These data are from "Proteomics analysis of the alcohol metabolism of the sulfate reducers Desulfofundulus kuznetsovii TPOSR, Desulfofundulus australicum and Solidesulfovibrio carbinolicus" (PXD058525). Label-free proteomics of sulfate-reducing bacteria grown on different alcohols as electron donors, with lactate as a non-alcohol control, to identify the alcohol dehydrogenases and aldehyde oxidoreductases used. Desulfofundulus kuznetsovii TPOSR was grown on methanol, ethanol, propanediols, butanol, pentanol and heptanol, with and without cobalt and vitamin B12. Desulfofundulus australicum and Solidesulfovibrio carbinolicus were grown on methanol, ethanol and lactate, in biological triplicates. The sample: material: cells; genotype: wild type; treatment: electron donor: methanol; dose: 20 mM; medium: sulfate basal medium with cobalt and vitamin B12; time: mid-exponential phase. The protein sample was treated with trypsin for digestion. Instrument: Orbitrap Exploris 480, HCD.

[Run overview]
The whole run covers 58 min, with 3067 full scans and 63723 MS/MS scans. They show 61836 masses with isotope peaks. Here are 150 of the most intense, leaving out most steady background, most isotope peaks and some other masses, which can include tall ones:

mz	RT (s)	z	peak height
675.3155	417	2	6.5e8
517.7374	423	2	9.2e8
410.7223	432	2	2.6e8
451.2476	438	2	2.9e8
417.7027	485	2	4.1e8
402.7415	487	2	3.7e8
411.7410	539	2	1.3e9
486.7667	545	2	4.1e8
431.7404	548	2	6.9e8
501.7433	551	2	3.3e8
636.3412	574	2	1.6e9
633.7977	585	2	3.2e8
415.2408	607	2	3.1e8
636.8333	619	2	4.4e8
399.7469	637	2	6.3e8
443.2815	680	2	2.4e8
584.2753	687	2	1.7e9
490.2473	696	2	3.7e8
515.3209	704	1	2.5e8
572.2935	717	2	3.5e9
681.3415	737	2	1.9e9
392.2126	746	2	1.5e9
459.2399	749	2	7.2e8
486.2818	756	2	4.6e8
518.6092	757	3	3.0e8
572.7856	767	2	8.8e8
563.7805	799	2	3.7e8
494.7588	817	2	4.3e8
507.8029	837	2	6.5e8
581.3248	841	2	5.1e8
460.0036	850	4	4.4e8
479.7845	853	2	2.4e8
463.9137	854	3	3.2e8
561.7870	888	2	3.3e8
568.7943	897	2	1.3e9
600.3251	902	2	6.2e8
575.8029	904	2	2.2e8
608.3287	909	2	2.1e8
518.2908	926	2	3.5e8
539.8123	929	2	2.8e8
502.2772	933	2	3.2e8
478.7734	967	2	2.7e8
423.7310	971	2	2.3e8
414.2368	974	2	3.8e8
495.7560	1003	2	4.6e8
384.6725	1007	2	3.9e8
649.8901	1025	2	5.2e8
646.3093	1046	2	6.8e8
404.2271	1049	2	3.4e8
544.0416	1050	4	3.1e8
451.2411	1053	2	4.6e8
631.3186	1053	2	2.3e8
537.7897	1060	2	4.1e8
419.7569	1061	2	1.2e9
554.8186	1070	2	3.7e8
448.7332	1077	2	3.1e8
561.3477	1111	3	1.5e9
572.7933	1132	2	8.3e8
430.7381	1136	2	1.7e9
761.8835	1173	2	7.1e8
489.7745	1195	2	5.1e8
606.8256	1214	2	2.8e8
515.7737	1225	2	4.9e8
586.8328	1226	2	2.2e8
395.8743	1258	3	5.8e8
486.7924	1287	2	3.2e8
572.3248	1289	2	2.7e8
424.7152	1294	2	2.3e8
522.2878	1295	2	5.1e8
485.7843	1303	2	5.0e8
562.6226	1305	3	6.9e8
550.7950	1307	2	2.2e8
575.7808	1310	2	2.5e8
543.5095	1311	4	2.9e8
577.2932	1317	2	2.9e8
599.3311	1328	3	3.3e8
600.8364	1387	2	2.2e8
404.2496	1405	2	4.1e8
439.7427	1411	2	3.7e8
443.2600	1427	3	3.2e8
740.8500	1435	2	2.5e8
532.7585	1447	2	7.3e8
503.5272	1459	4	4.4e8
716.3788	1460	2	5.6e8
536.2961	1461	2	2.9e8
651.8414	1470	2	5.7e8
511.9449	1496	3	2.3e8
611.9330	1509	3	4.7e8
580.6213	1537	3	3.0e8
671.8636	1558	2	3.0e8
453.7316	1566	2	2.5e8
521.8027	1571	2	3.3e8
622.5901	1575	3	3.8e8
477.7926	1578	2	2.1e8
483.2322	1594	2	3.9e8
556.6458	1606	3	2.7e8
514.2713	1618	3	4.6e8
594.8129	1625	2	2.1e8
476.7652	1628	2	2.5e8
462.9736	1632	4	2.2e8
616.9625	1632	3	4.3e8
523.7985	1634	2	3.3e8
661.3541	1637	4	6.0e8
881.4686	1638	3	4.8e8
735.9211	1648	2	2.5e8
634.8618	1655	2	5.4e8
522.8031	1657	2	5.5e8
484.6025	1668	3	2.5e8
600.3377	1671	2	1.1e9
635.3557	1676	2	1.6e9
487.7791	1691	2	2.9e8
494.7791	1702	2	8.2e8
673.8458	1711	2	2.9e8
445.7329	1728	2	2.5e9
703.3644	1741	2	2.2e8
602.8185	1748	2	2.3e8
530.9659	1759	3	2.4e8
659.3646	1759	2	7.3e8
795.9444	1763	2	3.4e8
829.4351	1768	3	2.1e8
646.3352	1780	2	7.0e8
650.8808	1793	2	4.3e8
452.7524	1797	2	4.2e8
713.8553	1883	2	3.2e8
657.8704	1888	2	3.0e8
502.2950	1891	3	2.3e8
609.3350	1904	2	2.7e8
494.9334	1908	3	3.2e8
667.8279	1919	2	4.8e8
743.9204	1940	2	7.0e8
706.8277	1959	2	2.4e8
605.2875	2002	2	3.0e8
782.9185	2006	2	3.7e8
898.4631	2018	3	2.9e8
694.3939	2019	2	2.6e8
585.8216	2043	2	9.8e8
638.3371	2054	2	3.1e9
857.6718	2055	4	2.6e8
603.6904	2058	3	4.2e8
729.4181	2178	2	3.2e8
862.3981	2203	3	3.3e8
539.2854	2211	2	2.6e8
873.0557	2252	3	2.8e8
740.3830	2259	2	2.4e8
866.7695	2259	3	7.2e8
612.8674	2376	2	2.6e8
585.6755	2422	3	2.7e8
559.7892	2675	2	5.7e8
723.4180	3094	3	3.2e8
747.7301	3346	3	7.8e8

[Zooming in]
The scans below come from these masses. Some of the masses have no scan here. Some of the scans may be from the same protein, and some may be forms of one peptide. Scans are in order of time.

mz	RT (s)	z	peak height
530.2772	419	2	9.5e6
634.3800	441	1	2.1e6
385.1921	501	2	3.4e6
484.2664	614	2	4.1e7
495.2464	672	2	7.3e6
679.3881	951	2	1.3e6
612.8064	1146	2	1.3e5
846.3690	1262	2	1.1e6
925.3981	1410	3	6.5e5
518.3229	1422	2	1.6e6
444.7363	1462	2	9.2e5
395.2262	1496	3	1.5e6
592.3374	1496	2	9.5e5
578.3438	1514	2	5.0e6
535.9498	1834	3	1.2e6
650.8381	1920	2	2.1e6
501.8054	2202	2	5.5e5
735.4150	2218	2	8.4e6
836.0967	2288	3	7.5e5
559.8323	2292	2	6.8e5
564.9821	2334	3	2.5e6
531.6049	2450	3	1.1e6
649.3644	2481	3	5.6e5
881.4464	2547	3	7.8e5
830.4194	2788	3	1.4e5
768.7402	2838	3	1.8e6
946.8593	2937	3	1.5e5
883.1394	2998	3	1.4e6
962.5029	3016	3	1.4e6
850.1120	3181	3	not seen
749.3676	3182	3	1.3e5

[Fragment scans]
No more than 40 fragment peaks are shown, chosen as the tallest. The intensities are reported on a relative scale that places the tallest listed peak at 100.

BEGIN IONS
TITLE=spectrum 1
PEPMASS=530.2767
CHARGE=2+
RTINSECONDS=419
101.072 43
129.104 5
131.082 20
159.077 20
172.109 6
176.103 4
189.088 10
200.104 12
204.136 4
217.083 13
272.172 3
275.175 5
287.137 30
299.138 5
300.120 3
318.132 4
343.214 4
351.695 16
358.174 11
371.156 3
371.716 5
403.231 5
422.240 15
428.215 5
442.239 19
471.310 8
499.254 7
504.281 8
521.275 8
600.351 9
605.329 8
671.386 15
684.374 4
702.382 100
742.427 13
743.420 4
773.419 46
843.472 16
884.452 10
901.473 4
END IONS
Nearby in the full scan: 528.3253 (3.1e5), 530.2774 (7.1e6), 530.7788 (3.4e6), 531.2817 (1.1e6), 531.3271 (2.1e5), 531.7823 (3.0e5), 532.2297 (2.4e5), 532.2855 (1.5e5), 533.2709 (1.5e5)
Fragment annotation: y2 +GK = 204.136, y3 +A = 275.175, y4 +Q = 403.231, y5 +T = 504.281, y6 +T = 605.329, y7 +P = 702.382, y7++ = 351.695, y8 +A = 773.419, y9 +Q = 901.473, b2 +SA = 159.077, b3 +Q = 287.137, b4 +A = 358.174, y1-H2O = 129.104, y7-H2O = 684.374, y9-NH3 = 884.452, y9-H2O++ = 442.239, a2 = 131.082, precursor-H2O++ = 521.275, internal AQ-CO = 172.109, internal AQ = 200.104, internal PTTQ = 428.215, internal PTTQA = 499.254, imm Q = 101.072
Leading candidate: SAQAPTTQAGK
Match confidence: 99%
Next best: none found

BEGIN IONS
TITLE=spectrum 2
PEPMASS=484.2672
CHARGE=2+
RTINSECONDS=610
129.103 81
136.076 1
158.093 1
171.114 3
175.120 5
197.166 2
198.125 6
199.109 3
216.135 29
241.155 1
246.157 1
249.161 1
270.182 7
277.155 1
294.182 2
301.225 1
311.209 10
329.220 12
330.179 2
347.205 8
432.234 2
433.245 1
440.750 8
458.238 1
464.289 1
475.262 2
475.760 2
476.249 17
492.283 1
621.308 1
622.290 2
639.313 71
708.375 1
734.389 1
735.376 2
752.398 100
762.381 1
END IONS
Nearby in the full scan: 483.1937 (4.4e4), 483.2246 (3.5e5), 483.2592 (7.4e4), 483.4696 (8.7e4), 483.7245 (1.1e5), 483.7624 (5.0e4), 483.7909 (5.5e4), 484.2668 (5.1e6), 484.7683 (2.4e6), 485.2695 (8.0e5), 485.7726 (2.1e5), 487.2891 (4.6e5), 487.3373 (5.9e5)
Fragment annotation: y1 +R = 175.120, y2 +A = 246.157, y3 +T = 347.205, y4 +E = 476.249, y5 +Y = 639.313, y6 +L = 752.398, y7++ +K = 440.750, b2 +SK = 216.135, b3 +L = 329.220, b4 +Y = 492.283, y1-NH3 = 158.093, y3-NH3 = 330.179, y4-H2O = 458.238, y5-H2O = 621.308, y5-NH3 = 622.290, y6-H2O = 734.389, y6-NH3 = 735.376, y7-NH3++ = 432.234, b2-H2O = 198.125, b2-NH3 = 199.109, b3-H2O = 311.209, a3 = 301.225, a4 = 464.289, precursor-H2O++ = 475.262, internal LY-CO = 249.161, internal LY = 277.155, imm Y = 136.076
Leading candidate: SKLYETAR
Match confidence: 99%
Next best: none found

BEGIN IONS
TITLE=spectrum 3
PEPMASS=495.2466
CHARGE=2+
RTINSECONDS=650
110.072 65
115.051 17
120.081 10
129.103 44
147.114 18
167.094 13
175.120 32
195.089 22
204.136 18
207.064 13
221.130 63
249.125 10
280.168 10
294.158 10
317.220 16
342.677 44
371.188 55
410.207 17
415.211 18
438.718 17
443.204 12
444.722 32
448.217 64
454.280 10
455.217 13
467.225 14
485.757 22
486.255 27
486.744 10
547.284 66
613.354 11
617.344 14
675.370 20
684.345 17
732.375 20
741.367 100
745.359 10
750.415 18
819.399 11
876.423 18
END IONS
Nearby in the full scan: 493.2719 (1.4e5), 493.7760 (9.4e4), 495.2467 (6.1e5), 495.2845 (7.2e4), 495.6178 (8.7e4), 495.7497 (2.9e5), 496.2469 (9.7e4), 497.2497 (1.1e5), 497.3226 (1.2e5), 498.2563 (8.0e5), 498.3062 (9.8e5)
Fragment annotation: y1 +R = 175.120, y4 +TGD = 448.217, y5 +V = 547.284, y6 +H = 684.345, y6++ = 342.677, y7 +G = 741.367, y7++ = 371.188, y8++ +F = 444.722, b2 +TF = 249.125, b4 +GH = 443.204, a2 = 221.130, a4 = 415.211, internal GH-CO = 167.094, internal GH = 195.089, internal GHV = 294.158, imm H = 110.072, imm F = 120.081
Leading candidate: TFGHVTGDR
Match confidence: 99%
Next best: none found
Probably mixed in: GGGSDYHLGK, 2+, precursor 495.74. Ions: b2 = 115.051, y1 = 147.114, y2 = 204.136, y3 = 317.220, y4 = 454.280, y5 = 617.344, y6 = 732.375, y7 = 819.399, y8 = 876.423

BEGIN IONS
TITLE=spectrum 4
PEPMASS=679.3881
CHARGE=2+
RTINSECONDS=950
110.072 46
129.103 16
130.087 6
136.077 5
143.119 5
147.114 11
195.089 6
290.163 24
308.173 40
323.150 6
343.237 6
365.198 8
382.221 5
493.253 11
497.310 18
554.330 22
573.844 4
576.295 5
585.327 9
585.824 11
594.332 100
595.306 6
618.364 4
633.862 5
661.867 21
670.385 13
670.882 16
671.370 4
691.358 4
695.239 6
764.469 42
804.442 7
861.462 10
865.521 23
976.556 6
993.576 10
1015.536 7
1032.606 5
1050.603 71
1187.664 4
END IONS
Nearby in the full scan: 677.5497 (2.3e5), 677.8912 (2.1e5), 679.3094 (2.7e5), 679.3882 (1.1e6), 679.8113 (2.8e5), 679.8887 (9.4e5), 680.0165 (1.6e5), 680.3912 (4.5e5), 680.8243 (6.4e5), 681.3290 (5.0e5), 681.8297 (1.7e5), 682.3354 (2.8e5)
Fragment annotation: y1 +K = 147.114, y3 +PV = 343.237, y5 +PG = 497.310, y6 +G = 554.330, y8 +PL = 764.469, y9 +T = 865.521, y10 +Q = 993.576, y11 +G = 1050.603, y12 +H = 1187.664, y12++ = 594.332, b3 +GLH = 308.173, b4 +G = 365.198, b5 +Q = 493.253, b7 +TP = 691.358, b8 +L = 804.442, b9 +G = 861.462, b11 +PG = 1015.536, y1-H2O = 129.103, y1-NH3 = 130.087, y10-NH3 = 976.556, y11-H2O = 1032.606, y12-H2O++ = 585.327, y12-NH3++ = 585.824, b3-H2O = 290.163, b6-H2O = 576.295, a2 = 143.119, precursor-H2O++ = 670.385, precursor-NH3++ = 670.882, internal HG = 195.089, internal HGQ = 323.150, imm H = 110.072
Leading candidate: GLHGQTPLGPGPVK
Match confidence: 99%
Next best: none found

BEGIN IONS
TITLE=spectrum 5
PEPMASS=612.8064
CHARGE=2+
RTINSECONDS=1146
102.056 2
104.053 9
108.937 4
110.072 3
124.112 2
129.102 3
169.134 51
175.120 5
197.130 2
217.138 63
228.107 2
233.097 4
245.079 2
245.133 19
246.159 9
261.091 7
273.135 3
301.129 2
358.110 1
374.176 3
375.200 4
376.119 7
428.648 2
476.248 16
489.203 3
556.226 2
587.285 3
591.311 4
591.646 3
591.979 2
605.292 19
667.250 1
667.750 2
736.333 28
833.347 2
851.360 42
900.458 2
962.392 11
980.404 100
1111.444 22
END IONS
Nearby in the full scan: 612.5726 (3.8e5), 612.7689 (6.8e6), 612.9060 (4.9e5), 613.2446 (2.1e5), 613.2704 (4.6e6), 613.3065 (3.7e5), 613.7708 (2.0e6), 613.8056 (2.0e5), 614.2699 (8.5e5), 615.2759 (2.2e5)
Fragment annotation: b2 +NW = 301.129, a2 = 273.135
Leading candidate: NWKPDPGPQVS
Match confidence: 60%
Next best: none found
Probably mixed in: LMEDMETEAR, 2+, precursor 612.77. Ions: y1 = 175.120, b2 = 245.133, y2 = 246.159, b3 = 374.176, y3 = 375.200, y4 = 476.248, b4 = 489.203, y5 = 605.292, y6 = 736.333, y7 = 851.360, y8 = 980.404, y9 = 1111.444

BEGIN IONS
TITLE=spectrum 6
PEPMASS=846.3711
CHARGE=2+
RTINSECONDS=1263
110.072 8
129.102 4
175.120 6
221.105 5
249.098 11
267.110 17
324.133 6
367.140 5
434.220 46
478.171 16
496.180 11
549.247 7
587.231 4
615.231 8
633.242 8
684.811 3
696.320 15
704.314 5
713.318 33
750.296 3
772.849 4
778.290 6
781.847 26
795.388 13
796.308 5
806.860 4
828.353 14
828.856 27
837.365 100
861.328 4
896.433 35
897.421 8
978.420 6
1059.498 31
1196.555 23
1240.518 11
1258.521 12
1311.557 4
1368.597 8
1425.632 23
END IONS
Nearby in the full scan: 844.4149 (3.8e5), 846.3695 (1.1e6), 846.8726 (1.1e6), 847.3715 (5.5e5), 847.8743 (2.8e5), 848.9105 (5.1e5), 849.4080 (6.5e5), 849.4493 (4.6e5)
Fragment annotation: y1 +R = 175.120, y4 +AGM = 434.220, y5 +D = 549.247, y6 +F = 696.320, y7 +V = 795.388, y8 +T = 896.433, y9 +Y = 1059.498, y10 +H = 1196.555, y12 +GD = 1368.597, y12++ = 684.811, y13 +G = 1425.632, y13++ = 713.318, y14++ +H = 781.847, b2 +EH = 267.110, b3 +G = 324.133, b5 +GD = 496.180, b6 +H = 633.242, b7 +Y = 796.308, b11 = 1258.521, y13-H2O++ = 704.314, y14-H2O++ = 772.849, b2-H2O = 249.098, b5-H2O = 478.171, b6-H2O = 615.231, b7-H2O = 778.290, b9-H2O = 978.420, b11-H2O = 1240.518, b12-H2O = 1311.557, precursor-H2O++ = 837.365, internal HGGD = 367.140, imm H = 110.072
Leading candidate: EHGGDHYTVFDAGMR
Match confidence: 99%
Next best: none found

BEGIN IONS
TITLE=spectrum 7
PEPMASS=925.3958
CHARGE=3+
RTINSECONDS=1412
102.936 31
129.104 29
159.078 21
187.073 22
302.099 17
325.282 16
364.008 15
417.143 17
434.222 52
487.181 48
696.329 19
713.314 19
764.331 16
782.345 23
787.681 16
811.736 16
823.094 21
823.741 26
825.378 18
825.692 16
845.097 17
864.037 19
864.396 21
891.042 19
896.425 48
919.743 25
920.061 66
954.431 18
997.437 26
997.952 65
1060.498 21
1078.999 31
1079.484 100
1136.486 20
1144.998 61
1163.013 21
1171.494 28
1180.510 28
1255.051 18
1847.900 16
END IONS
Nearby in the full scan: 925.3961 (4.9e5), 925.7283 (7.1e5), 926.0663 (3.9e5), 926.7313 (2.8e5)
Against scan 6, this peptide measures about 1082.44 Da heavier. The peaks in common include scan 6's y4, y8 and y13++.
Fragment annotation: y4 = 434.222, y8 = 896.425, y13++ = 713.314, y18++ = 997.437, b2 +DA = 187.073, b3 +D = 302.099, b5 +NA = 487.181, y21-NH3++ = 1171.494, a2 = 159.078
Leading candidate: DADNAMYSSKEHGGDHYTVFDAGMR
Match confidence: 90%
Next best: none found

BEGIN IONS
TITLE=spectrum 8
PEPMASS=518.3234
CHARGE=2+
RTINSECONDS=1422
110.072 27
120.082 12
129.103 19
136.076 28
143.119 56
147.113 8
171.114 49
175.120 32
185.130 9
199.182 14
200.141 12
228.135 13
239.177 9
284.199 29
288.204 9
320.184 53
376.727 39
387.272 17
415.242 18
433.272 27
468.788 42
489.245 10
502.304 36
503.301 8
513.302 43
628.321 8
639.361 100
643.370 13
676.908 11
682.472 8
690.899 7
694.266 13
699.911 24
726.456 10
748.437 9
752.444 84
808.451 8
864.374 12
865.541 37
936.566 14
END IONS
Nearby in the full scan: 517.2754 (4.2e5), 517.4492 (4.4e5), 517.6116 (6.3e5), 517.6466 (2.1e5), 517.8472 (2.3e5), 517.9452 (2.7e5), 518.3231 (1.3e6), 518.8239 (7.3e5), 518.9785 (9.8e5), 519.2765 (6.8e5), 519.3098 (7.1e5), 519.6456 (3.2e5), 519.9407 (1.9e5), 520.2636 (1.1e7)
Fragment annotation: y1 +R = 175.120, y3 +IV = 387.272, y4 +D = 502.304, y5 +H = 639.361, y5++ = 320.184, y6 +L = 752.444, y6++ = 376.727, y7++ +I = 433.272, y8 +A = 936.566, y8++ = 468.788, b2 +VA = 171.114, b3 +I = 284.199, a2 = 143.119, internal AI = 185.130, imm H = 110.072
Leading candidate: VAILHDIVR
Match confidence: 98%
Next best: none found

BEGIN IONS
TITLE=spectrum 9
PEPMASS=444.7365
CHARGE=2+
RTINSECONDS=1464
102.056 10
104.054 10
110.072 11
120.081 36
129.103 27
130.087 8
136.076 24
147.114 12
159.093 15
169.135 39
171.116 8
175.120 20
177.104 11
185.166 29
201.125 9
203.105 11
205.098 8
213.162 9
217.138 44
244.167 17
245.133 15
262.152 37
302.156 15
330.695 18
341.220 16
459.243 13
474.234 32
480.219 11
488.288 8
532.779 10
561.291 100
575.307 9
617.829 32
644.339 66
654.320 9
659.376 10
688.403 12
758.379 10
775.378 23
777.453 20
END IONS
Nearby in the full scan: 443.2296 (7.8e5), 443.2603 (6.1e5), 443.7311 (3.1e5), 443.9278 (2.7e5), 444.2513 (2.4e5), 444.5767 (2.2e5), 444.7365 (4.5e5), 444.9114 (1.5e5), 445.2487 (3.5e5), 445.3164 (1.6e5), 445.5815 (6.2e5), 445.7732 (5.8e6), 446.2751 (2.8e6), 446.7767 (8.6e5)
Fragment annotation: y1 +R = 175.120, y2 +S = 262.152, y4 +PD = 474.234, y6 +GL = 644.339, y7 +M = 775.378, b2 +LM = 245.133, b3 +G = 302.156, a2 = 217.138, imm M = 104.054
Leading candidate: LMGLPDSR
Match confidence: 99%
Next best: none found

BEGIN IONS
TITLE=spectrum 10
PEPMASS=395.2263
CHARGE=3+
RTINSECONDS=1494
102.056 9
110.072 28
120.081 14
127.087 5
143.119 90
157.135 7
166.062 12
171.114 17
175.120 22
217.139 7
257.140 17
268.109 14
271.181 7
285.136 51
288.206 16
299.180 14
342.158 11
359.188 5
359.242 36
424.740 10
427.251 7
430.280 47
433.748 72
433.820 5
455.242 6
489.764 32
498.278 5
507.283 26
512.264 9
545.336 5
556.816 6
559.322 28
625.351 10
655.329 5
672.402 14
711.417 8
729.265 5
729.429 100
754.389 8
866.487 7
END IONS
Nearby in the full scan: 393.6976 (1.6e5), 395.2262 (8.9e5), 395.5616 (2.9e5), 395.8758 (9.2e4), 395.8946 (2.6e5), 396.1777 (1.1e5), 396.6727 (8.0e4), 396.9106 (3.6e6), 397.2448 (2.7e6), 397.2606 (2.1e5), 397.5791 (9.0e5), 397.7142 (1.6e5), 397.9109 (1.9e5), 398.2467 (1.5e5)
Fragment annotation: y1 +R = 175.120, y2 +I = 288.206, y3 +A = 359.242, y4 +A = 430.280, y5 +E = 559.322, y6 +L = 672.402, y7 +G = 729.429, y8 +H = 866.487, y8++ = 433.748, y9++ +F = 507.283, y10++ +V = 556.816, b2 +AV = 171.114, b4 +FH = 455.242, b5 +G = 512.264, b6 +L = 625.351, b7 +E = 754.389, y2-NH3 = 271.181, y7-H2O = 711.417, y8-H2O++ = 424.740, y9-H2O++ = 498.278, a2 = 143.119, internal FH-CO = 257.140, internal FH = 285.136, internal FHG = 342.158, imm E = 102.056, imm H = 110.072, imm F = 120.081
Leading candidate: AVFHGLEAAIR
Match confidence: 99%
Next best: none found

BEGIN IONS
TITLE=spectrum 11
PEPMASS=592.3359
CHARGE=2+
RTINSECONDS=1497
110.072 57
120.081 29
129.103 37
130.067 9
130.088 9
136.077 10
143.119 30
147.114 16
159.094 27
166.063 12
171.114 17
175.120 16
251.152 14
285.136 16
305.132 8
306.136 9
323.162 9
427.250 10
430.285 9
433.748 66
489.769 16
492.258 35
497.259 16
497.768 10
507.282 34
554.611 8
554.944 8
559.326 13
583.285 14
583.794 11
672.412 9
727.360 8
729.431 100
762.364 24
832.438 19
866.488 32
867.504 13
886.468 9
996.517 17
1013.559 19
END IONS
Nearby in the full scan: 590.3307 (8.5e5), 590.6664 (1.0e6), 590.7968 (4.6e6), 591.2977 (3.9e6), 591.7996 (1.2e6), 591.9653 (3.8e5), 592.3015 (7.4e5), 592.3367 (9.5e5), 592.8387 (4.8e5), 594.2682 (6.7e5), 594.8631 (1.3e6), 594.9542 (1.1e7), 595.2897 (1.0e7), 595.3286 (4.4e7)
Same neutral mass as scan 10, at another charge and at about the same time. Recurring here: scan 10's y1, y4, y5, y6, y7, y8, y8++ and y9++.
Fragment annotation: y1 +R = 175.120, y4 +AAI = 430.285, y5 +E = 559.326, y6 +L = 672.412, y7 +G = 729.431, y8 +H = 866.488, y8++ = 433.748, y9 +F = 1013.559, y9++ = 507.282, b2 +AV = 171.114, a2 = 143.119, internal FH = 285.136, imm H = 110.072, imm F = 120.081
Leading candidate: AVFHGLEAAIR
Match confidence: 99%
Next best: none found

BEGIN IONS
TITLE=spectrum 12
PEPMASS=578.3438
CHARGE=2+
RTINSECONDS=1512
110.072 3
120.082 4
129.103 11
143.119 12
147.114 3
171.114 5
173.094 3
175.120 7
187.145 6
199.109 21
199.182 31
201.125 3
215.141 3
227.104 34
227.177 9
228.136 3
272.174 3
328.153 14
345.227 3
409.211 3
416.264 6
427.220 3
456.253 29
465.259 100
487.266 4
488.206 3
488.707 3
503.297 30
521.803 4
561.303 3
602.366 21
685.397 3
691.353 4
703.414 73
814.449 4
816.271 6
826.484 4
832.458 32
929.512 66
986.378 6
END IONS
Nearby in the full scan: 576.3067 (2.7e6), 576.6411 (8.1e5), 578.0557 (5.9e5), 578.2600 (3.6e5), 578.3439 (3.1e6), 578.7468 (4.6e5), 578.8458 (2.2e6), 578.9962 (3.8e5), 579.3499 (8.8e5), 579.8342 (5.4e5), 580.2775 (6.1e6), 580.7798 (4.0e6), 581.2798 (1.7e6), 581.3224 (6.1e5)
Fragment annotation: y1 +R = 175.120, y3 +AV = 345.227, y4 +A = 416.264, y5 +S = 503.297, y6 +V = 602.366, y7 +T = 703.414, y8 +E = 832.458, y9 +P = 929.512, y9++ = 465.259, y10++ +L = 521.803, b2 +LL = 227.177, y8-H2O = 814.449, y9-H2O++ = 456.253, a2 = 199.182, internal AV-CO = 143.119, internal AV = 171.114, internal PE-CO = 199.109, internal TV = 201.125, internal PE = 227.104, internal PET = 328.153, internal PETV = 427.220
Leading candidate: LLPETVSAAVR
Match confidence: 99%
Next best: none found

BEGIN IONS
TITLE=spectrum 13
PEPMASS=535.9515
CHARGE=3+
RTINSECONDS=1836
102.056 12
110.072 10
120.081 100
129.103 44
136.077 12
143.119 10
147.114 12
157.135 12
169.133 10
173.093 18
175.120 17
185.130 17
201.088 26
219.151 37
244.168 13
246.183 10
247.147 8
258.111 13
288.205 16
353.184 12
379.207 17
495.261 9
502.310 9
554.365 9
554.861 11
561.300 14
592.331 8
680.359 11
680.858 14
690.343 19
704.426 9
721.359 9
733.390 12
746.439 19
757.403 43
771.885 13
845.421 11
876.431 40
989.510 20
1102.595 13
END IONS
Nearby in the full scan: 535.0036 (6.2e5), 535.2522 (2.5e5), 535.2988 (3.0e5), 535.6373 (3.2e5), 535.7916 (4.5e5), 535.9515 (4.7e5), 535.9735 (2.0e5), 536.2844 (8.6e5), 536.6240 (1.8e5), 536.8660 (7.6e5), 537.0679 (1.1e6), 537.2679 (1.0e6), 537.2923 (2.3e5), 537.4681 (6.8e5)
Fragment annotation: y1 +R = 175.120, y4 +EEK = 561.300, y5 +E = 690.343, y6 +W = 876.431, y7 +L = 989.510, y7++ = 495.261, y8 +L = 1102.595, y10++ +EQ = 680.359, b2 +FV = 247.147, y11-NH3++ = 721.359, a2 = 219.151, internal EQ = 258.111, imm E = 102.056, imm F = 120.081, y10++ iso1 = 680.858
Leading candidate: FVEQLLWEEEKR
Match confidence: 99%
Next best: none found

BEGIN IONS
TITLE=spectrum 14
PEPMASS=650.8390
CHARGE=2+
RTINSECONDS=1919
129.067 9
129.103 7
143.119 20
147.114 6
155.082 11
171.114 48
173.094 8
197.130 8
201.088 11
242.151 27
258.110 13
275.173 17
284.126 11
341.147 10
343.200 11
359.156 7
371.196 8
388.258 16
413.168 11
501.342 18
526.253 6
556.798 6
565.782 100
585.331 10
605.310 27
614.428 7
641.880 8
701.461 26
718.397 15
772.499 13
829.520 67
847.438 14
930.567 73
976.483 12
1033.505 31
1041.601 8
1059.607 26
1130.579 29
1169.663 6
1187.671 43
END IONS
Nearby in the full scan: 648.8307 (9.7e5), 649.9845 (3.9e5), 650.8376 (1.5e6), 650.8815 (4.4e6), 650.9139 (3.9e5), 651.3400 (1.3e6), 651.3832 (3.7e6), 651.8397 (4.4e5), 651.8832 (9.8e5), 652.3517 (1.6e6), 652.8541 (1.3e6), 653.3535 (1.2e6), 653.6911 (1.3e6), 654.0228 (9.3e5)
Fragment annotation: y5 = 605.310, y6 +L = 718.397, y7 +E = 847.438, y8 +E = 976.483, y9 +G = 1033.505, y10++ +P = 565.782, b2 +AV = 171.114, a2 = 143.119, internal PGE = 284.126, internal PGEE = 413.168, internal PGEEL = 526.253
Leading candidate: AVPGEELGELMR
Match confidence: 99%
Next best: none found
Probably mixed in: IGAETGASILLGAK, 2+, precursor 650.88. Ions: y1 = 147.114, b3 = 242.151, y3 = 275.173, b4 = 371.196, y4 = 388.258, y5 = 501.342, y6 = 614.428, y7 = 701.461, y8 = 772.499, y9 = 829.520, y10 = 930.567, y11 = 1059.607, y13 = 1187.671

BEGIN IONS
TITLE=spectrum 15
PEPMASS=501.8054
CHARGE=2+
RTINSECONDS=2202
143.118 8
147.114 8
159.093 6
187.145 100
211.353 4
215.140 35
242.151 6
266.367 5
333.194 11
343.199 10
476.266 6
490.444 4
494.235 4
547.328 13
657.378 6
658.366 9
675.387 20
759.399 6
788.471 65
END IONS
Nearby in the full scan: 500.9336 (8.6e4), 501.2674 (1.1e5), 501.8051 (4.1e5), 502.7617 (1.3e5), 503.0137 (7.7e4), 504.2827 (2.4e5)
Fragment annotation: y1 +K = 147.114, y2 +W = 333.194, y4 +TL = 547.328, y5 +Q = 675.387, y6 +L = 788.471, b2 +TL = 215.140, y5-H2O = 657.378, y5-NH3 = 658.366, a2 = 187.145, internal LQ = 242.151, internal LQT = 343.199, imm W = 159.093
Leading candidate: TLLQTLWK
Match confidence: 99%
Next best: none found

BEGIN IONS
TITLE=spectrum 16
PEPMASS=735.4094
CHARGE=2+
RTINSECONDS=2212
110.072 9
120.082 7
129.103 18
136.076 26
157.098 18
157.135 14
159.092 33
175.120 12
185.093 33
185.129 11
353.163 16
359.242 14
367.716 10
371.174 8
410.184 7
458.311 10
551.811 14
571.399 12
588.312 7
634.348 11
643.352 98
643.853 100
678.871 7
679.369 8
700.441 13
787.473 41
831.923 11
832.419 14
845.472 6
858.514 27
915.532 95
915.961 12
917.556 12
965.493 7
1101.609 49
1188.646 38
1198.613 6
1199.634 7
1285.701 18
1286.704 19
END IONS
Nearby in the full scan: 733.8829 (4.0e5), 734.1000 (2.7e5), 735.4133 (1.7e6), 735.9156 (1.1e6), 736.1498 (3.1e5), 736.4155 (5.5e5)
Fragment annotation: y1 +R = 175.120, y3 +AL = 359.242, y4 +V = 458.311, y5 +L = 571.399, y6 +E = 700.441, y7 +S = 787.473, y8 +A = 858.514, y9 +G = 915.532, y10 +W = 1101.609, y11 +S = 1188.646, y12 +P = 1285.701, y12++ = 643.352, y13++ +A = 678.871, b2 +LA = 185.129, y12-H2O++ = 634.348, a2 = 157.135, internal PS-CO = 157.098, internal PS = 185.093, internal PSW-H2O = 353.163, internal PSW = 371.174, imm W = 159.092, y12++ iso1 = 643.853, y13++ iso1 = 679.369, y12 iso1 = 1286.704
Leading candidate: LAPSWGASELVALR
Match confidence: 90%
Next best: none found

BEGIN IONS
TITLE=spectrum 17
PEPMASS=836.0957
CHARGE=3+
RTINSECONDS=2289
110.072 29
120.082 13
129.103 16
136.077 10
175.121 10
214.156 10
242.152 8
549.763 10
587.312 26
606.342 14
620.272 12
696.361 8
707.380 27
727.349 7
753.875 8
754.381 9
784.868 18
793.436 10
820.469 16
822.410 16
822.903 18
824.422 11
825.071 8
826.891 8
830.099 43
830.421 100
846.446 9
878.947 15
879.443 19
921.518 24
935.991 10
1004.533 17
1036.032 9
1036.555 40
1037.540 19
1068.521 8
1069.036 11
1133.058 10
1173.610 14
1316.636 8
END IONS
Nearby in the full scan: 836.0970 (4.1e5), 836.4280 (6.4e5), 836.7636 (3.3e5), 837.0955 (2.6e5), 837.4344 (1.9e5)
Fragment annotation: y1 +R = 175.121, y5 = 606.342, y6 +T = 707.380, y7 +L = 820.469, y8 +T = 921.518, y9 +D = 1036.555, y10 +H = 1173.610, y10++ = 587.312, y12++ +AF = 696.361, y13++ +D = 753.875, y14++ +H = 822.410, y15++ +L = 878.947, y18++ +EHI = 1068.521, y19++ +E = 1133.058, b2 +QL = 242.152, b18++ = 1036.032, b5-NH3 = 620.272, b7-NH3 = 846.446, b9-NH3++ = 549.763, b11-NH3 = 1316.636, b12-NH3++ = 727.349, b13-NH3++ = 784.868, a2 = 214.156, precursor-H2O+++ = 830.099, precursor-NH3+++ = 830.421, imm H = 110.072, imm F = 120.082, y13++ iso1 = 754.381, y15++ iso1 = 879.443
Leading candidate: QLEEHILHDAFHDTLTGLFNR
Match confidence: 99%
Next best: none found

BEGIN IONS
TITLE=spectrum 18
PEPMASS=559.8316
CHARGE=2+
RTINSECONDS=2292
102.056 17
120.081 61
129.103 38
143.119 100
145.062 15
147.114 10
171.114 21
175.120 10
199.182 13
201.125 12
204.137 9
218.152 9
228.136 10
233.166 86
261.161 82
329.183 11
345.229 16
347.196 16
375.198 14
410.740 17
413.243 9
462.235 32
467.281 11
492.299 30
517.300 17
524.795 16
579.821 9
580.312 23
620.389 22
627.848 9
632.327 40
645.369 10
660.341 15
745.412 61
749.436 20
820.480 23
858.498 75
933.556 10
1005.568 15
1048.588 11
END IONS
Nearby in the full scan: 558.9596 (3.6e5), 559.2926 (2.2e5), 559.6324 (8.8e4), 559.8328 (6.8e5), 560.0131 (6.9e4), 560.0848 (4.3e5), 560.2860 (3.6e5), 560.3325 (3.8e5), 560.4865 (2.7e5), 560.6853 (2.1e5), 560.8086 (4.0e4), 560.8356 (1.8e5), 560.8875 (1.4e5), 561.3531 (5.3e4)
Fragment annotation: y1 +K = 147.114, y2 +A = 218.152, y3 +E = 347.196, y5 +AV = 517.300, y6 +D = 632.327, y7 +L = 745.412, y8 +L = 858.498, y9 +F = 1005.568, b2 +LF = 261.161, y1-H2O = 129.103, y2-NH3 = 201.125, y3-H2O = 329.183, a2 = 233.166, internal AV-CO = 143.119, internal AV = 171.114, internal LLDA = 413.243, imm E = 102.056, imm F = 120.081
Leading candidate: LFLLDAVEAK
Match confidence: 99%
Next best: none found

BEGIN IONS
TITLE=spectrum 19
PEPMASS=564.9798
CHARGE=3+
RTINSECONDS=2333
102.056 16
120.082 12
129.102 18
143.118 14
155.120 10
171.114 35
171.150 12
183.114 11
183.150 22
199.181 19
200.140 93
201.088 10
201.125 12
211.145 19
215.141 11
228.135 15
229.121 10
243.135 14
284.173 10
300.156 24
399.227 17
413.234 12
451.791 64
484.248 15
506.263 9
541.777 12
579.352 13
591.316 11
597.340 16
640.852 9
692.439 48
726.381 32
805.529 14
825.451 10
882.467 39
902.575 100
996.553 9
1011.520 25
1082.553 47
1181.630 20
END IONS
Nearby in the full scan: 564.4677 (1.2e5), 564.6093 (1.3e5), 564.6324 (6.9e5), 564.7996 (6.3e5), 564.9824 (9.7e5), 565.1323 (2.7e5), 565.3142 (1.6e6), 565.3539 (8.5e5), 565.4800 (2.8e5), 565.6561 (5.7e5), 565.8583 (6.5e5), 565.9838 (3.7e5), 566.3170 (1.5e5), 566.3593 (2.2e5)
Fragment annotation: y2 +HK = 284.173, y4 +AE = 484.248, y5 +L = 597.340, y6 +E = 726.381, y7 +V = 825.451, y8 +G = 882.467, y9 +E = 1011.520, y9++ = 506.263, y10 +A = 1082.553, y10++ = 541.777, y11 +V = 1181.630, y11++ = 591.316, y12++ +V = 640.852, b2 +LG = 171.114, b4 +LE = 413.234, y1-H2O = 129.102, a2 = 143.118, internal GLE = 300.156, internal GLEV = 399.227, imm E = 102.056
Leading candidate: LGLEVVAEGVELAEHK
Match confidence: 99%
Next best: none found

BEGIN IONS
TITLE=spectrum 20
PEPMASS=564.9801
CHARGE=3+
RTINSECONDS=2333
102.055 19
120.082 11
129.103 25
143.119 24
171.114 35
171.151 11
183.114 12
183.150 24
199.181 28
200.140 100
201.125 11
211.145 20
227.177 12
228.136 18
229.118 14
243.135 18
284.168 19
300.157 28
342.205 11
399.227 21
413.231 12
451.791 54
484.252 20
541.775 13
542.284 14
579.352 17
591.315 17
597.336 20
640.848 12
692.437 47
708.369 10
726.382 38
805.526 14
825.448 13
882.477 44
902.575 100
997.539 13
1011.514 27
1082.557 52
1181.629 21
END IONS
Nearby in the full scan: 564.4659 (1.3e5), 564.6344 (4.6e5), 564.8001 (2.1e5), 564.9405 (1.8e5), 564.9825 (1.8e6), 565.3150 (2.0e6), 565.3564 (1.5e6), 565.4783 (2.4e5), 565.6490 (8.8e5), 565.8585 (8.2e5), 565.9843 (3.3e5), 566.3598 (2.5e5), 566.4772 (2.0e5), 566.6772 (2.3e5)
Same precursor as scan 19 and at about the same time. Recurring here: scan 19's y7, y8, y9, y10, y10++, y11, y11++ and y12++.
Fragment annotation: y2 +HK = 284.168, y4 +AE = 484.252, y5 +L = 597.336, y6 +E = 726.382, y7 +V = 825.448, y7++ = 413.231, y8 +G = 882.477, y9 +E = 1011.514, y10 +A = 1082.557, y10++ = 541.775, y11 +V = 1181.629, y11++ = 591.315, y12++ +V = 640.848, b2 +LG = 171.114, y1-H2O = 129.103, y6-H2O = 708.369, a2 = 143.119, internal GLE = 300.157, internal LEV = 342.205, internal GLEV = 399.227, imm E = 102.055
Leading candidate: LGLEVVAEGVELAEHK
Match confidence: 99%
Next best: none found
Probably mixed in: NIPIIFLTAK, 2+, precursor 565.36. Ions: b2 = 228.136, y5 = 579.352, y6 = 692.437, y7 = 805.526, y8 = 902.575

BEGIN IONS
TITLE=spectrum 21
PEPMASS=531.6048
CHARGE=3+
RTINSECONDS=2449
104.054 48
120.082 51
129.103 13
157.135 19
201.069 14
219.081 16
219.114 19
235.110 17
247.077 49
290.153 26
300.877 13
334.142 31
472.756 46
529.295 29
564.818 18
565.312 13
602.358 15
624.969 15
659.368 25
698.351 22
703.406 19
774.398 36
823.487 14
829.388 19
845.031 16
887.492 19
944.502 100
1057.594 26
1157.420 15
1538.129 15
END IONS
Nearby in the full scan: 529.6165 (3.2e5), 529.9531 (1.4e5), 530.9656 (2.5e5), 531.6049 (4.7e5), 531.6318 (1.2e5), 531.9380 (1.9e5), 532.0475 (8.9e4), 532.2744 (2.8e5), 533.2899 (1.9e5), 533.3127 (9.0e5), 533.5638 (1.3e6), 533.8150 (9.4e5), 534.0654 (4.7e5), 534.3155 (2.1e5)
Fragment annotation: y5 = 659.368, y6 +D = 774.398, y8 +GL = 944.502, y8++ = 472.756, y9 +L = 1057.594, y9++ = 529.295, y10++ +A = 564.818, b2 +MD = 247.077, a2 = 219.081, internal FA = 219.114, internal FAA = 290.153, internal DFA = 334.142, imm M = 104.054, imm F = 120.082
Leading candidate: MDFAALGLDFHSIR
Match confidence: 90%
Next best: none found

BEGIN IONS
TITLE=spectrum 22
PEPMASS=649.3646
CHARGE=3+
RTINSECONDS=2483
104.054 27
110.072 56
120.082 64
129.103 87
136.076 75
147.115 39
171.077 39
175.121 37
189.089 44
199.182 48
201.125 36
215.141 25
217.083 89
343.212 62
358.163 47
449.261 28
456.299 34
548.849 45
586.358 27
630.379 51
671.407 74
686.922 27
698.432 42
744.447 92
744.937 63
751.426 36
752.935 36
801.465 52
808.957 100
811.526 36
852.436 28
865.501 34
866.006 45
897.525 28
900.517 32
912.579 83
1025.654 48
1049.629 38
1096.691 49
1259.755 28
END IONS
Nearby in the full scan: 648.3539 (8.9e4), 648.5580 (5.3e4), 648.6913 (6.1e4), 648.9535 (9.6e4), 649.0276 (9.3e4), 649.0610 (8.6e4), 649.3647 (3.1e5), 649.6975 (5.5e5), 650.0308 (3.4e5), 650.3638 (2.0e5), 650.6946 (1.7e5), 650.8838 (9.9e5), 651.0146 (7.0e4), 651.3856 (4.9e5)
Fragment annotation: y1 +R = 175.121, y3 +PA = 343.212, y4 +L = 456.299, y6 +NK = 698.432, y7 +L = 811.526, y8 +T = 912.579, y9 +L = 1025.654, y10 +A = 1096.691, y10++ = 548.849, y11 +Y = 1259.755, y11++ = 630.379, y12++ +L = 686.922, y13++ +D = 744.447, y14++ +E = 808.957, y15++ +I = 865.501, b2 +TD = 217.083, a2 = 189.089, internal LT = 215.141, internal DIE = 358.163, imm Y = 136.076, y15++ iso1 = 866.006
Leading candidate: TDIEDLYALTLNKLPAR
Match confidence: 99%
Next best: none found

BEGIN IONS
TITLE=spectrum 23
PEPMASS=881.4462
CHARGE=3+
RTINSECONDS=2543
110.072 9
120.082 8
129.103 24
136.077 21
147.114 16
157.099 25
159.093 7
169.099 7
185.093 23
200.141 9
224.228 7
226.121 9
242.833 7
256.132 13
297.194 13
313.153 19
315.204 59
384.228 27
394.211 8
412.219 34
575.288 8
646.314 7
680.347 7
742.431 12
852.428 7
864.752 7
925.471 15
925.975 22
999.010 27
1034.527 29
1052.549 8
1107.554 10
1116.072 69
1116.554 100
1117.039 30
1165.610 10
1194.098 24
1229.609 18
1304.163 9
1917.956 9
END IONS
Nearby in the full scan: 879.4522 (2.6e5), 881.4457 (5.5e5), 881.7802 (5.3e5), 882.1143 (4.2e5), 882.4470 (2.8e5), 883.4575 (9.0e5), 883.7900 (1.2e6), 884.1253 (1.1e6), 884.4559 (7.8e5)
Fragment annotation: y1 +K = 147.114, y3 +PA = 315.204, y6 +LWQ = 742.431, y16++ = 925.471, y17++ +F = 999.010, y18++ +A = 1034.527, y19++ +Y = 1116.072, y20++ +V = 1165.610, y21++ +G = 1194.098, y22++ +A = 1229.609, b2 +SP = 185.093, b3 +A = 256.132, b4 +G = 313.153, b5 +V = 412.219, b6 +Y = 575.288, b7 +A = 646.314, y1-H2O = 129.103, y2-H2O = 200.141, y3-H2O = 297.194, y19-NH3++ = 1107.554, b5-H2O = 394.211, a2 = 157.099, a5 = 384.228, internal PA = 169.099, internal QP = 226.121, imm F = 120.082, imm Y = 136.077, imm W = 159.093, y16++ iso1 = 925.975
Leading candidate: SPAGVYAFGTAFAYRPEDLWQPAK
Match confidence: 90%
Next best: none found

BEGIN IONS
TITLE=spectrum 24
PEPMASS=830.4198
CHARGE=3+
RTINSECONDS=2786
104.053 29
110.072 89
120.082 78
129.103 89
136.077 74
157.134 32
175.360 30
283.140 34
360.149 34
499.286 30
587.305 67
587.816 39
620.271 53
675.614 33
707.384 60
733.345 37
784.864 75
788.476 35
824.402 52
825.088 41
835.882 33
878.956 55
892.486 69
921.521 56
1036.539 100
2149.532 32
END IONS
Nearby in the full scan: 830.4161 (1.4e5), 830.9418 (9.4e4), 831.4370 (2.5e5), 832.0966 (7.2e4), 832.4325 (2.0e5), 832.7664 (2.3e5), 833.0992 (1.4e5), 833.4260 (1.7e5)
Relative to scan 17, the neutral mass is about 17.03 Da lighter. The peaks in common include that scan's y6, y8, y9, y10++ and y15++.
Fragment annotation: y6 = 707.384, y8 +TL = 921.521, y9 +D = 1036.539, y10++ +H = 587.305, y15++ = 878.956, b5 = 620.271, b6 +I = 733.345, b13++ = 784.864, precursor-H2O+++ = 824.402, imm H = 110.072, imm F = 120.082
Leading candidate: [Gln->pyro-Glu]-QLEEHILHDAFHDTLTGLFNR
Match confidence: 90%
Next best: none found

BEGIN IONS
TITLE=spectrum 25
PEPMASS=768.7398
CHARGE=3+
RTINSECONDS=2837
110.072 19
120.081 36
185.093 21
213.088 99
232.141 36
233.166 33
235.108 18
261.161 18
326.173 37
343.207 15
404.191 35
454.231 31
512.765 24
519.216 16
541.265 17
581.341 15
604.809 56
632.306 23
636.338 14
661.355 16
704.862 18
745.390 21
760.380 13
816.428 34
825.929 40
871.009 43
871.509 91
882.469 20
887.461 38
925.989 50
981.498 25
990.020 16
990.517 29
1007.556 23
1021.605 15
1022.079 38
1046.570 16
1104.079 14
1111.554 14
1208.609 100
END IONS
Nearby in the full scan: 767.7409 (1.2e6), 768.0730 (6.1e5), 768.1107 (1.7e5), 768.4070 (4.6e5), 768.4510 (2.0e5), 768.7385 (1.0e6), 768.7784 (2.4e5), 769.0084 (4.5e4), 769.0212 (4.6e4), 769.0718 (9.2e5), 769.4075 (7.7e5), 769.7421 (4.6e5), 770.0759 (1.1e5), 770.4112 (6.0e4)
Fragment annotation: y2 +GR = 232.141, y4 +GD = 404.191, y5 +D = 519.216, y6 +L = 632.306, y7 +L = 745.390, y8 +A = 816.428, y9 +A = 887.461, y10++ +H = 512.765, y11 +S = 1111.554, y12 +P = 1208.609, y12++ = 604.809, y13++ +L = 661.355, y14++ +S = 704.862, y16++ +LE = 825.929, y17++ +L = 882.469, y18++ +S = 925.989, y19++ +Q = 990.020, y20++ +I = 1046.570, y21++ +D = 1104.079, b2 +PD = 213.088, b3 +I = 326.173, b4 +Q = 454.231, b5 +S = 541.265, y15-H2O++ = 760.380, y19-NH3++ = 981.498, b6-H2O = 636.338, a2 = 185.093, imm H = 110.072, y19++ iso1 = 990.517
Leading candidate: PDIQSLLESLPSHAALLDGDGR
Match confidence: 99%
Next best: none found

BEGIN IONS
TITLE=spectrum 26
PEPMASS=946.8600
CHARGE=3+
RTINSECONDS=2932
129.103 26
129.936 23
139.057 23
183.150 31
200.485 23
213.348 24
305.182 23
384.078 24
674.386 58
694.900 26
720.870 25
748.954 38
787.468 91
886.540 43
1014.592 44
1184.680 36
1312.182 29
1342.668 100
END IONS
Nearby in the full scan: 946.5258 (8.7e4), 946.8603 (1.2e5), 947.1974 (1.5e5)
Fragment annotation: y6 = 674.386, y7 +L = 787.468, y8 +V = 886.540, y9 +Q = 1014.592, b12 = 1342.668
Leading candidate: LLADERAPFEAEPLTGLQVLGVLETR as its M+1 isotope
Match confidence: 60%
Next best: none found

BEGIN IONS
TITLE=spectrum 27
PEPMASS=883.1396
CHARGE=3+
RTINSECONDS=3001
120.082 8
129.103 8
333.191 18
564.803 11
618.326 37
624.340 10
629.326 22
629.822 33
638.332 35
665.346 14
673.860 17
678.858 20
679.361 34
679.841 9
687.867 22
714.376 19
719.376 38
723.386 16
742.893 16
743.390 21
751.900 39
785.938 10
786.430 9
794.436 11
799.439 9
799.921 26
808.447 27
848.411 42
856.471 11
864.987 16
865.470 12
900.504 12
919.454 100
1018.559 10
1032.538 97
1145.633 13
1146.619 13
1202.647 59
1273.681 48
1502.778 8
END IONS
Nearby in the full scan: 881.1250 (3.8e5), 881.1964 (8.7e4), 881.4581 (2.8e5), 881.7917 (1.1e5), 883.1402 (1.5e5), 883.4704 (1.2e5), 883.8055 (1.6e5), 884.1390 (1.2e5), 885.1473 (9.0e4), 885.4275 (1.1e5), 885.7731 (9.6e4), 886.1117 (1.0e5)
Fragment annotation: y3 +ASR = 333.191, y6 +GID = 618.326, y7 +T = 719.376, y8 +E = 848.411, y9 +A = 919.454, y10 +L = 1032.538, y11 +I = 1145.633, y12 +G = 1202.647, y13 +A = 1273.681, b8 = 1018.559, b9 +Q = 1146.619, b10++ +E = 638.332, b11++ +V = 687.867, b12++ +A = 723.386, b13 +G = 1502.778, b13++ = 751.900, b14++ +I = 808.447, b15++ +L = 864.987, b16++ +A = 900.504, b9-H2O++ = 564.803, b10-H2O++ = 629.326, b10-NH3++ = 629.822, b11-H2O++ = 678.858, b11-NH3++ = 679.361, b12-H2O++ = 714.376, b13-H2O++ = 742.893, b13-NH3++ = 743.390, b14-H2O++ = 799.439, b14-NH3++ = 799.921, b15-NH3++ = 856.471, imm F = 120.082
Leading candidate: QFKRPDFVQEVAGILAETGIDASR
Match confidence: 99%
Next best: none found

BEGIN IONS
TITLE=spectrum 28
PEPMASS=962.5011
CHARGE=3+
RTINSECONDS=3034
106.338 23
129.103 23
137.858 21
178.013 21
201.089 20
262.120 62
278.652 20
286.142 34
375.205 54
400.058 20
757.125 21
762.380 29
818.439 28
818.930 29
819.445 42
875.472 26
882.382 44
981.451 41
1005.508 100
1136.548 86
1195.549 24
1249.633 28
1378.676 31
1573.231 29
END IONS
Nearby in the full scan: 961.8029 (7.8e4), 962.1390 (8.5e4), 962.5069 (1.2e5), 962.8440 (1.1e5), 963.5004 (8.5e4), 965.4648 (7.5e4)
Fragment annotation: none
Leading candidate: none found

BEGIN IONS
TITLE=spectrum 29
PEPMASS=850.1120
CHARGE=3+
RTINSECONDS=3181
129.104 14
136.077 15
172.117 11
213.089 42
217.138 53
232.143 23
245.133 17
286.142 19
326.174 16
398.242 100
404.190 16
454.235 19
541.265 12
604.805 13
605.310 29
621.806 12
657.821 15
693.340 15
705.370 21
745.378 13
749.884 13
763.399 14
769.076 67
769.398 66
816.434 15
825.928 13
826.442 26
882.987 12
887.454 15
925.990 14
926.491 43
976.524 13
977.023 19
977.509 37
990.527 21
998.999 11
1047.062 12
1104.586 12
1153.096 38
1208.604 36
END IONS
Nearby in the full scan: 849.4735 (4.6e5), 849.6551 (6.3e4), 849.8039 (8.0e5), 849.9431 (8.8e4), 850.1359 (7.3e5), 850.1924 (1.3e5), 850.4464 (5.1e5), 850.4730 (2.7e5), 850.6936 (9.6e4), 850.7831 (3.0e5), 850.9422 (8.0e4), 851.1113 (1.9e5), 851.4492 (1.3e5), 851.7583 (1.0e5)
Compared with scan 25, the neutral mass is about 244.12 Da heavier. The peaks in common include that scan's y4, y7, y8, y9, y12, y12++, y16++ and y18++.
Fragment annotation: y2 +GR = 232.143, y4 +GD = 404.190, y7 +LLD = 745.378, y8 +A = 816.434, y9 +A = 887.454, y12 +PSH = 1208.604, y12++ = 604.805, y15++ +ESL = 769.398, y16++ +L = 825.928, y18++ +SL = 925.990, b2 +ML = 245.133, a2 = 217.138, internal LDG = 286.142, internal LPD = 326.174, internal PDIQ = 454.235, internal PDIQS = 541.265
Leading candidate: MLPDIQSLLESLPSHAALLDGDGR
Match confidence: 90%
Next best: none found

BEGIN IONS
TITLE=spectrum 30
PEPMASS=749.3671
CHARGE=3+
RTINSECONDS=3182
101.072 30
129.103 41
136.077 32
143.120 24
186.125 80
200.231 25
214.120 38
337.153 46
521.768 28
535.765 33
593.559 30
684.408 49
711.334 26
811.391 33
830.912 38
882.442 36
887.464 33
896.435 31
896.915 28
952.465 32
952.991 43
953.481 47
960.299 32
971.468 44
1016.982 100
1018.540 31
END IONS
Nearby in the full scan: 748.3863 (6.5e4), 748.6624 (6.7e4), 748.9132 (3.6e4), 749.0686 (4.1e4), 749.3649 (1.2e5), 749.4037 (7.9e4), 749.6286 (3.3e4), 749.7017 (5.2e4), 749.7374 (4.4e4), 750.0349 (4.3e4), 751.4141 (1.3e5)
Fragment annotation: none
Leading candidate: no peptide assigned

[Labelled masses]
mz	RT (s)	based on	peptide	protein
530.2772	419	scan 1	SAQAPTTQAGK	YkuD domain-containing protein (A0A4P6HJU0)
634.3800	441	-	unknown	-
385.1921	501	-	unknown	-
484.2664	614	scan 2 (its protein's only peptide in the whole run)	SKLYETAR	rplT (rests on one peptide)
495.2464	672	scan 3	TFGHVTGDR	Diguanylate cyclase (A0A4P6HQU7)
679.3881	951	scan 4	GLHGQTPLGPGPVK	YkuD domain-containing protein (A0A4P6HJU0)
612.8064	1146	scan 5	NWKPDPGPQVS (uncertain)	Diguanylate cyclase (A0A4P6HQU7), if the peptide is right
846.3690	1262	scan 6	EHGGDHYTVFDAGMR	Diguanylate cyclase (A0A4P6HQU7)
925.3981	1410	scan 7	DADNAMYSSKEHGGDHYTVFDAGMR	Diguanylate cyclase (A0A4P6HQU7)
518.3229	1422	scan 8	VAILHDIVR	PD-(D/E)XK nuclease family protein (A0A4P6HJ60)
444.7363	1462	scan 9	LMGLPDSR	PD-(D/E)XK nuclease family protein (A0A4P6HJ60)
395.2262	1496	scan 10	AVFHGLEAAIR	PD-(D/E)XK nuclease family protein (A0A4P6HJ60)
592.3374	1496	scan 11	AVFHGLEAAIR	PD-(D/E)XK nuclease family protein (A0A4P6HJ60)
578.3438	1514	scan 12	LLPETVSAAVR	Diguanylate cyclase (A0A4P6HQU7)
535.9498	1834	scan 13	FVEQLLWEEEKR	PD-(D/E)XK nuclease family protein (A0A4P6HJ60)
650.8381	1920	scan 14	AVPGEELGELMR	Diguanylate cyclase (A0A4P6HQU7)
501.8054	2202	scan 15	TLLQTLWK	PD-(D/E)XK nuclease family protein (A0A4P6HJ60)
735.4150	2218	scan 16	LAPSWGASELVALR	YkuD domain-containing protein (A0A4P6HJU0)
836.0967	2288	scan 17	QLEEHILHDAFHDTLTGLFNR	Diguanylate cyclase (A0A4P6HQU7)
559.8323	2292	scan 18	LFLLDAVEAK	PD-(D/E)XK nuclease family protein (A0A4P6HJ60)
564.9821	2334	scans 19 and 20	LGLEVVAEGVELAEHK	Diguanylate cyclase (A0A4P6HQU7)
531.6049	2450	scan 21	MDFAALGLDFHSIR	Competence protein ComFB (A0A4P6HNM4)
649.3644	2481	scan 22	TDIEDLYALTLNKLPAR	Competence protein ComFB (A0A4P6HNM4)
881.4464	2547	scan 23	SPAGVYAFGTAFAYRPEDLWQPAK	YkuD domain-containing protein (A0A4P6HJU0)
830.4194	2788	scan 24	[Gln->pyro-Glu]-QLEEHILHDAFHDTLTGLFNR	Diguanylate cyclase (A0A4P6HQU7)
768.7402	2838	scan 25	PDIQSLLESLPSHAALLDGDGR	Diguanylate cyclase (A0A4P6HQU7)
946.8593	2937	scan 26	LLADERAPFEAEPLTGLQVLGVLETR as its M+1 isotope (uncertain)	PD-(D/E)XK nuclease family protein (A0A4P6HJ60), if the peptide is right
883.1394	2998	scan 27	QFKRPDFVQEVAGILAETGIDASR	Diguanylate cyclase (A0A4P6HQU7)
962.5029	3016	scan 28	unknown	-
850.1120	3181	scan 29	MLPDIQSLLESLPSHAALLDGDGR	Diguanylate cyclase (A0A4P6HQU7)
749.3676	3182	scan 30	unknown	-

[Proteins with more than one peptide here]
- Scans 1, 4, 16 and 23: 4 peptides of YkuD domain-containing protein (C3Y92_09705, A0A4P6HJU0, Solidesulfovibrio carbinolicus). These scans cover residues 35-45, 101-114, 121-144 and 262-275 of its 280 residues.
- Scans 3, 6, 7, 12, 14, 17, 19, 20, 24, 25, 27 and 29: 10 peptides of Diguanylate cyclase (C3Y92_14090, A0A4P6HQU7, Solidesulfovibrio carbinolicus). These scans cover residues 1-24, 56-66, 121-141, 179-187, 273-297, 404-427, 511-526 and 545-556 of its 568 residues. Scan 5 may belong here too.
- Scans 8, 9, 10, 11, 13, 15 and 18: 6 peptides of PD-(D/E)XK nuclease family protein (C3Y92_04905, A0A4P6HJ60, Solidesulfovibrio carbinolicus). These scans cover residues 101-109, 226-233, 418-428, 574-583, 601-608 and 651-662 of its 996 residues. Scan 26 may belong here too.
- Scans 21 and 22: 2 peptides of Competence protein ComFB (C3Y92_14545, A0A4P6HNM4, Solidesulfovibrio carbinolicus). These scans cover residues 1-14 and 40-56 of its 91 residues.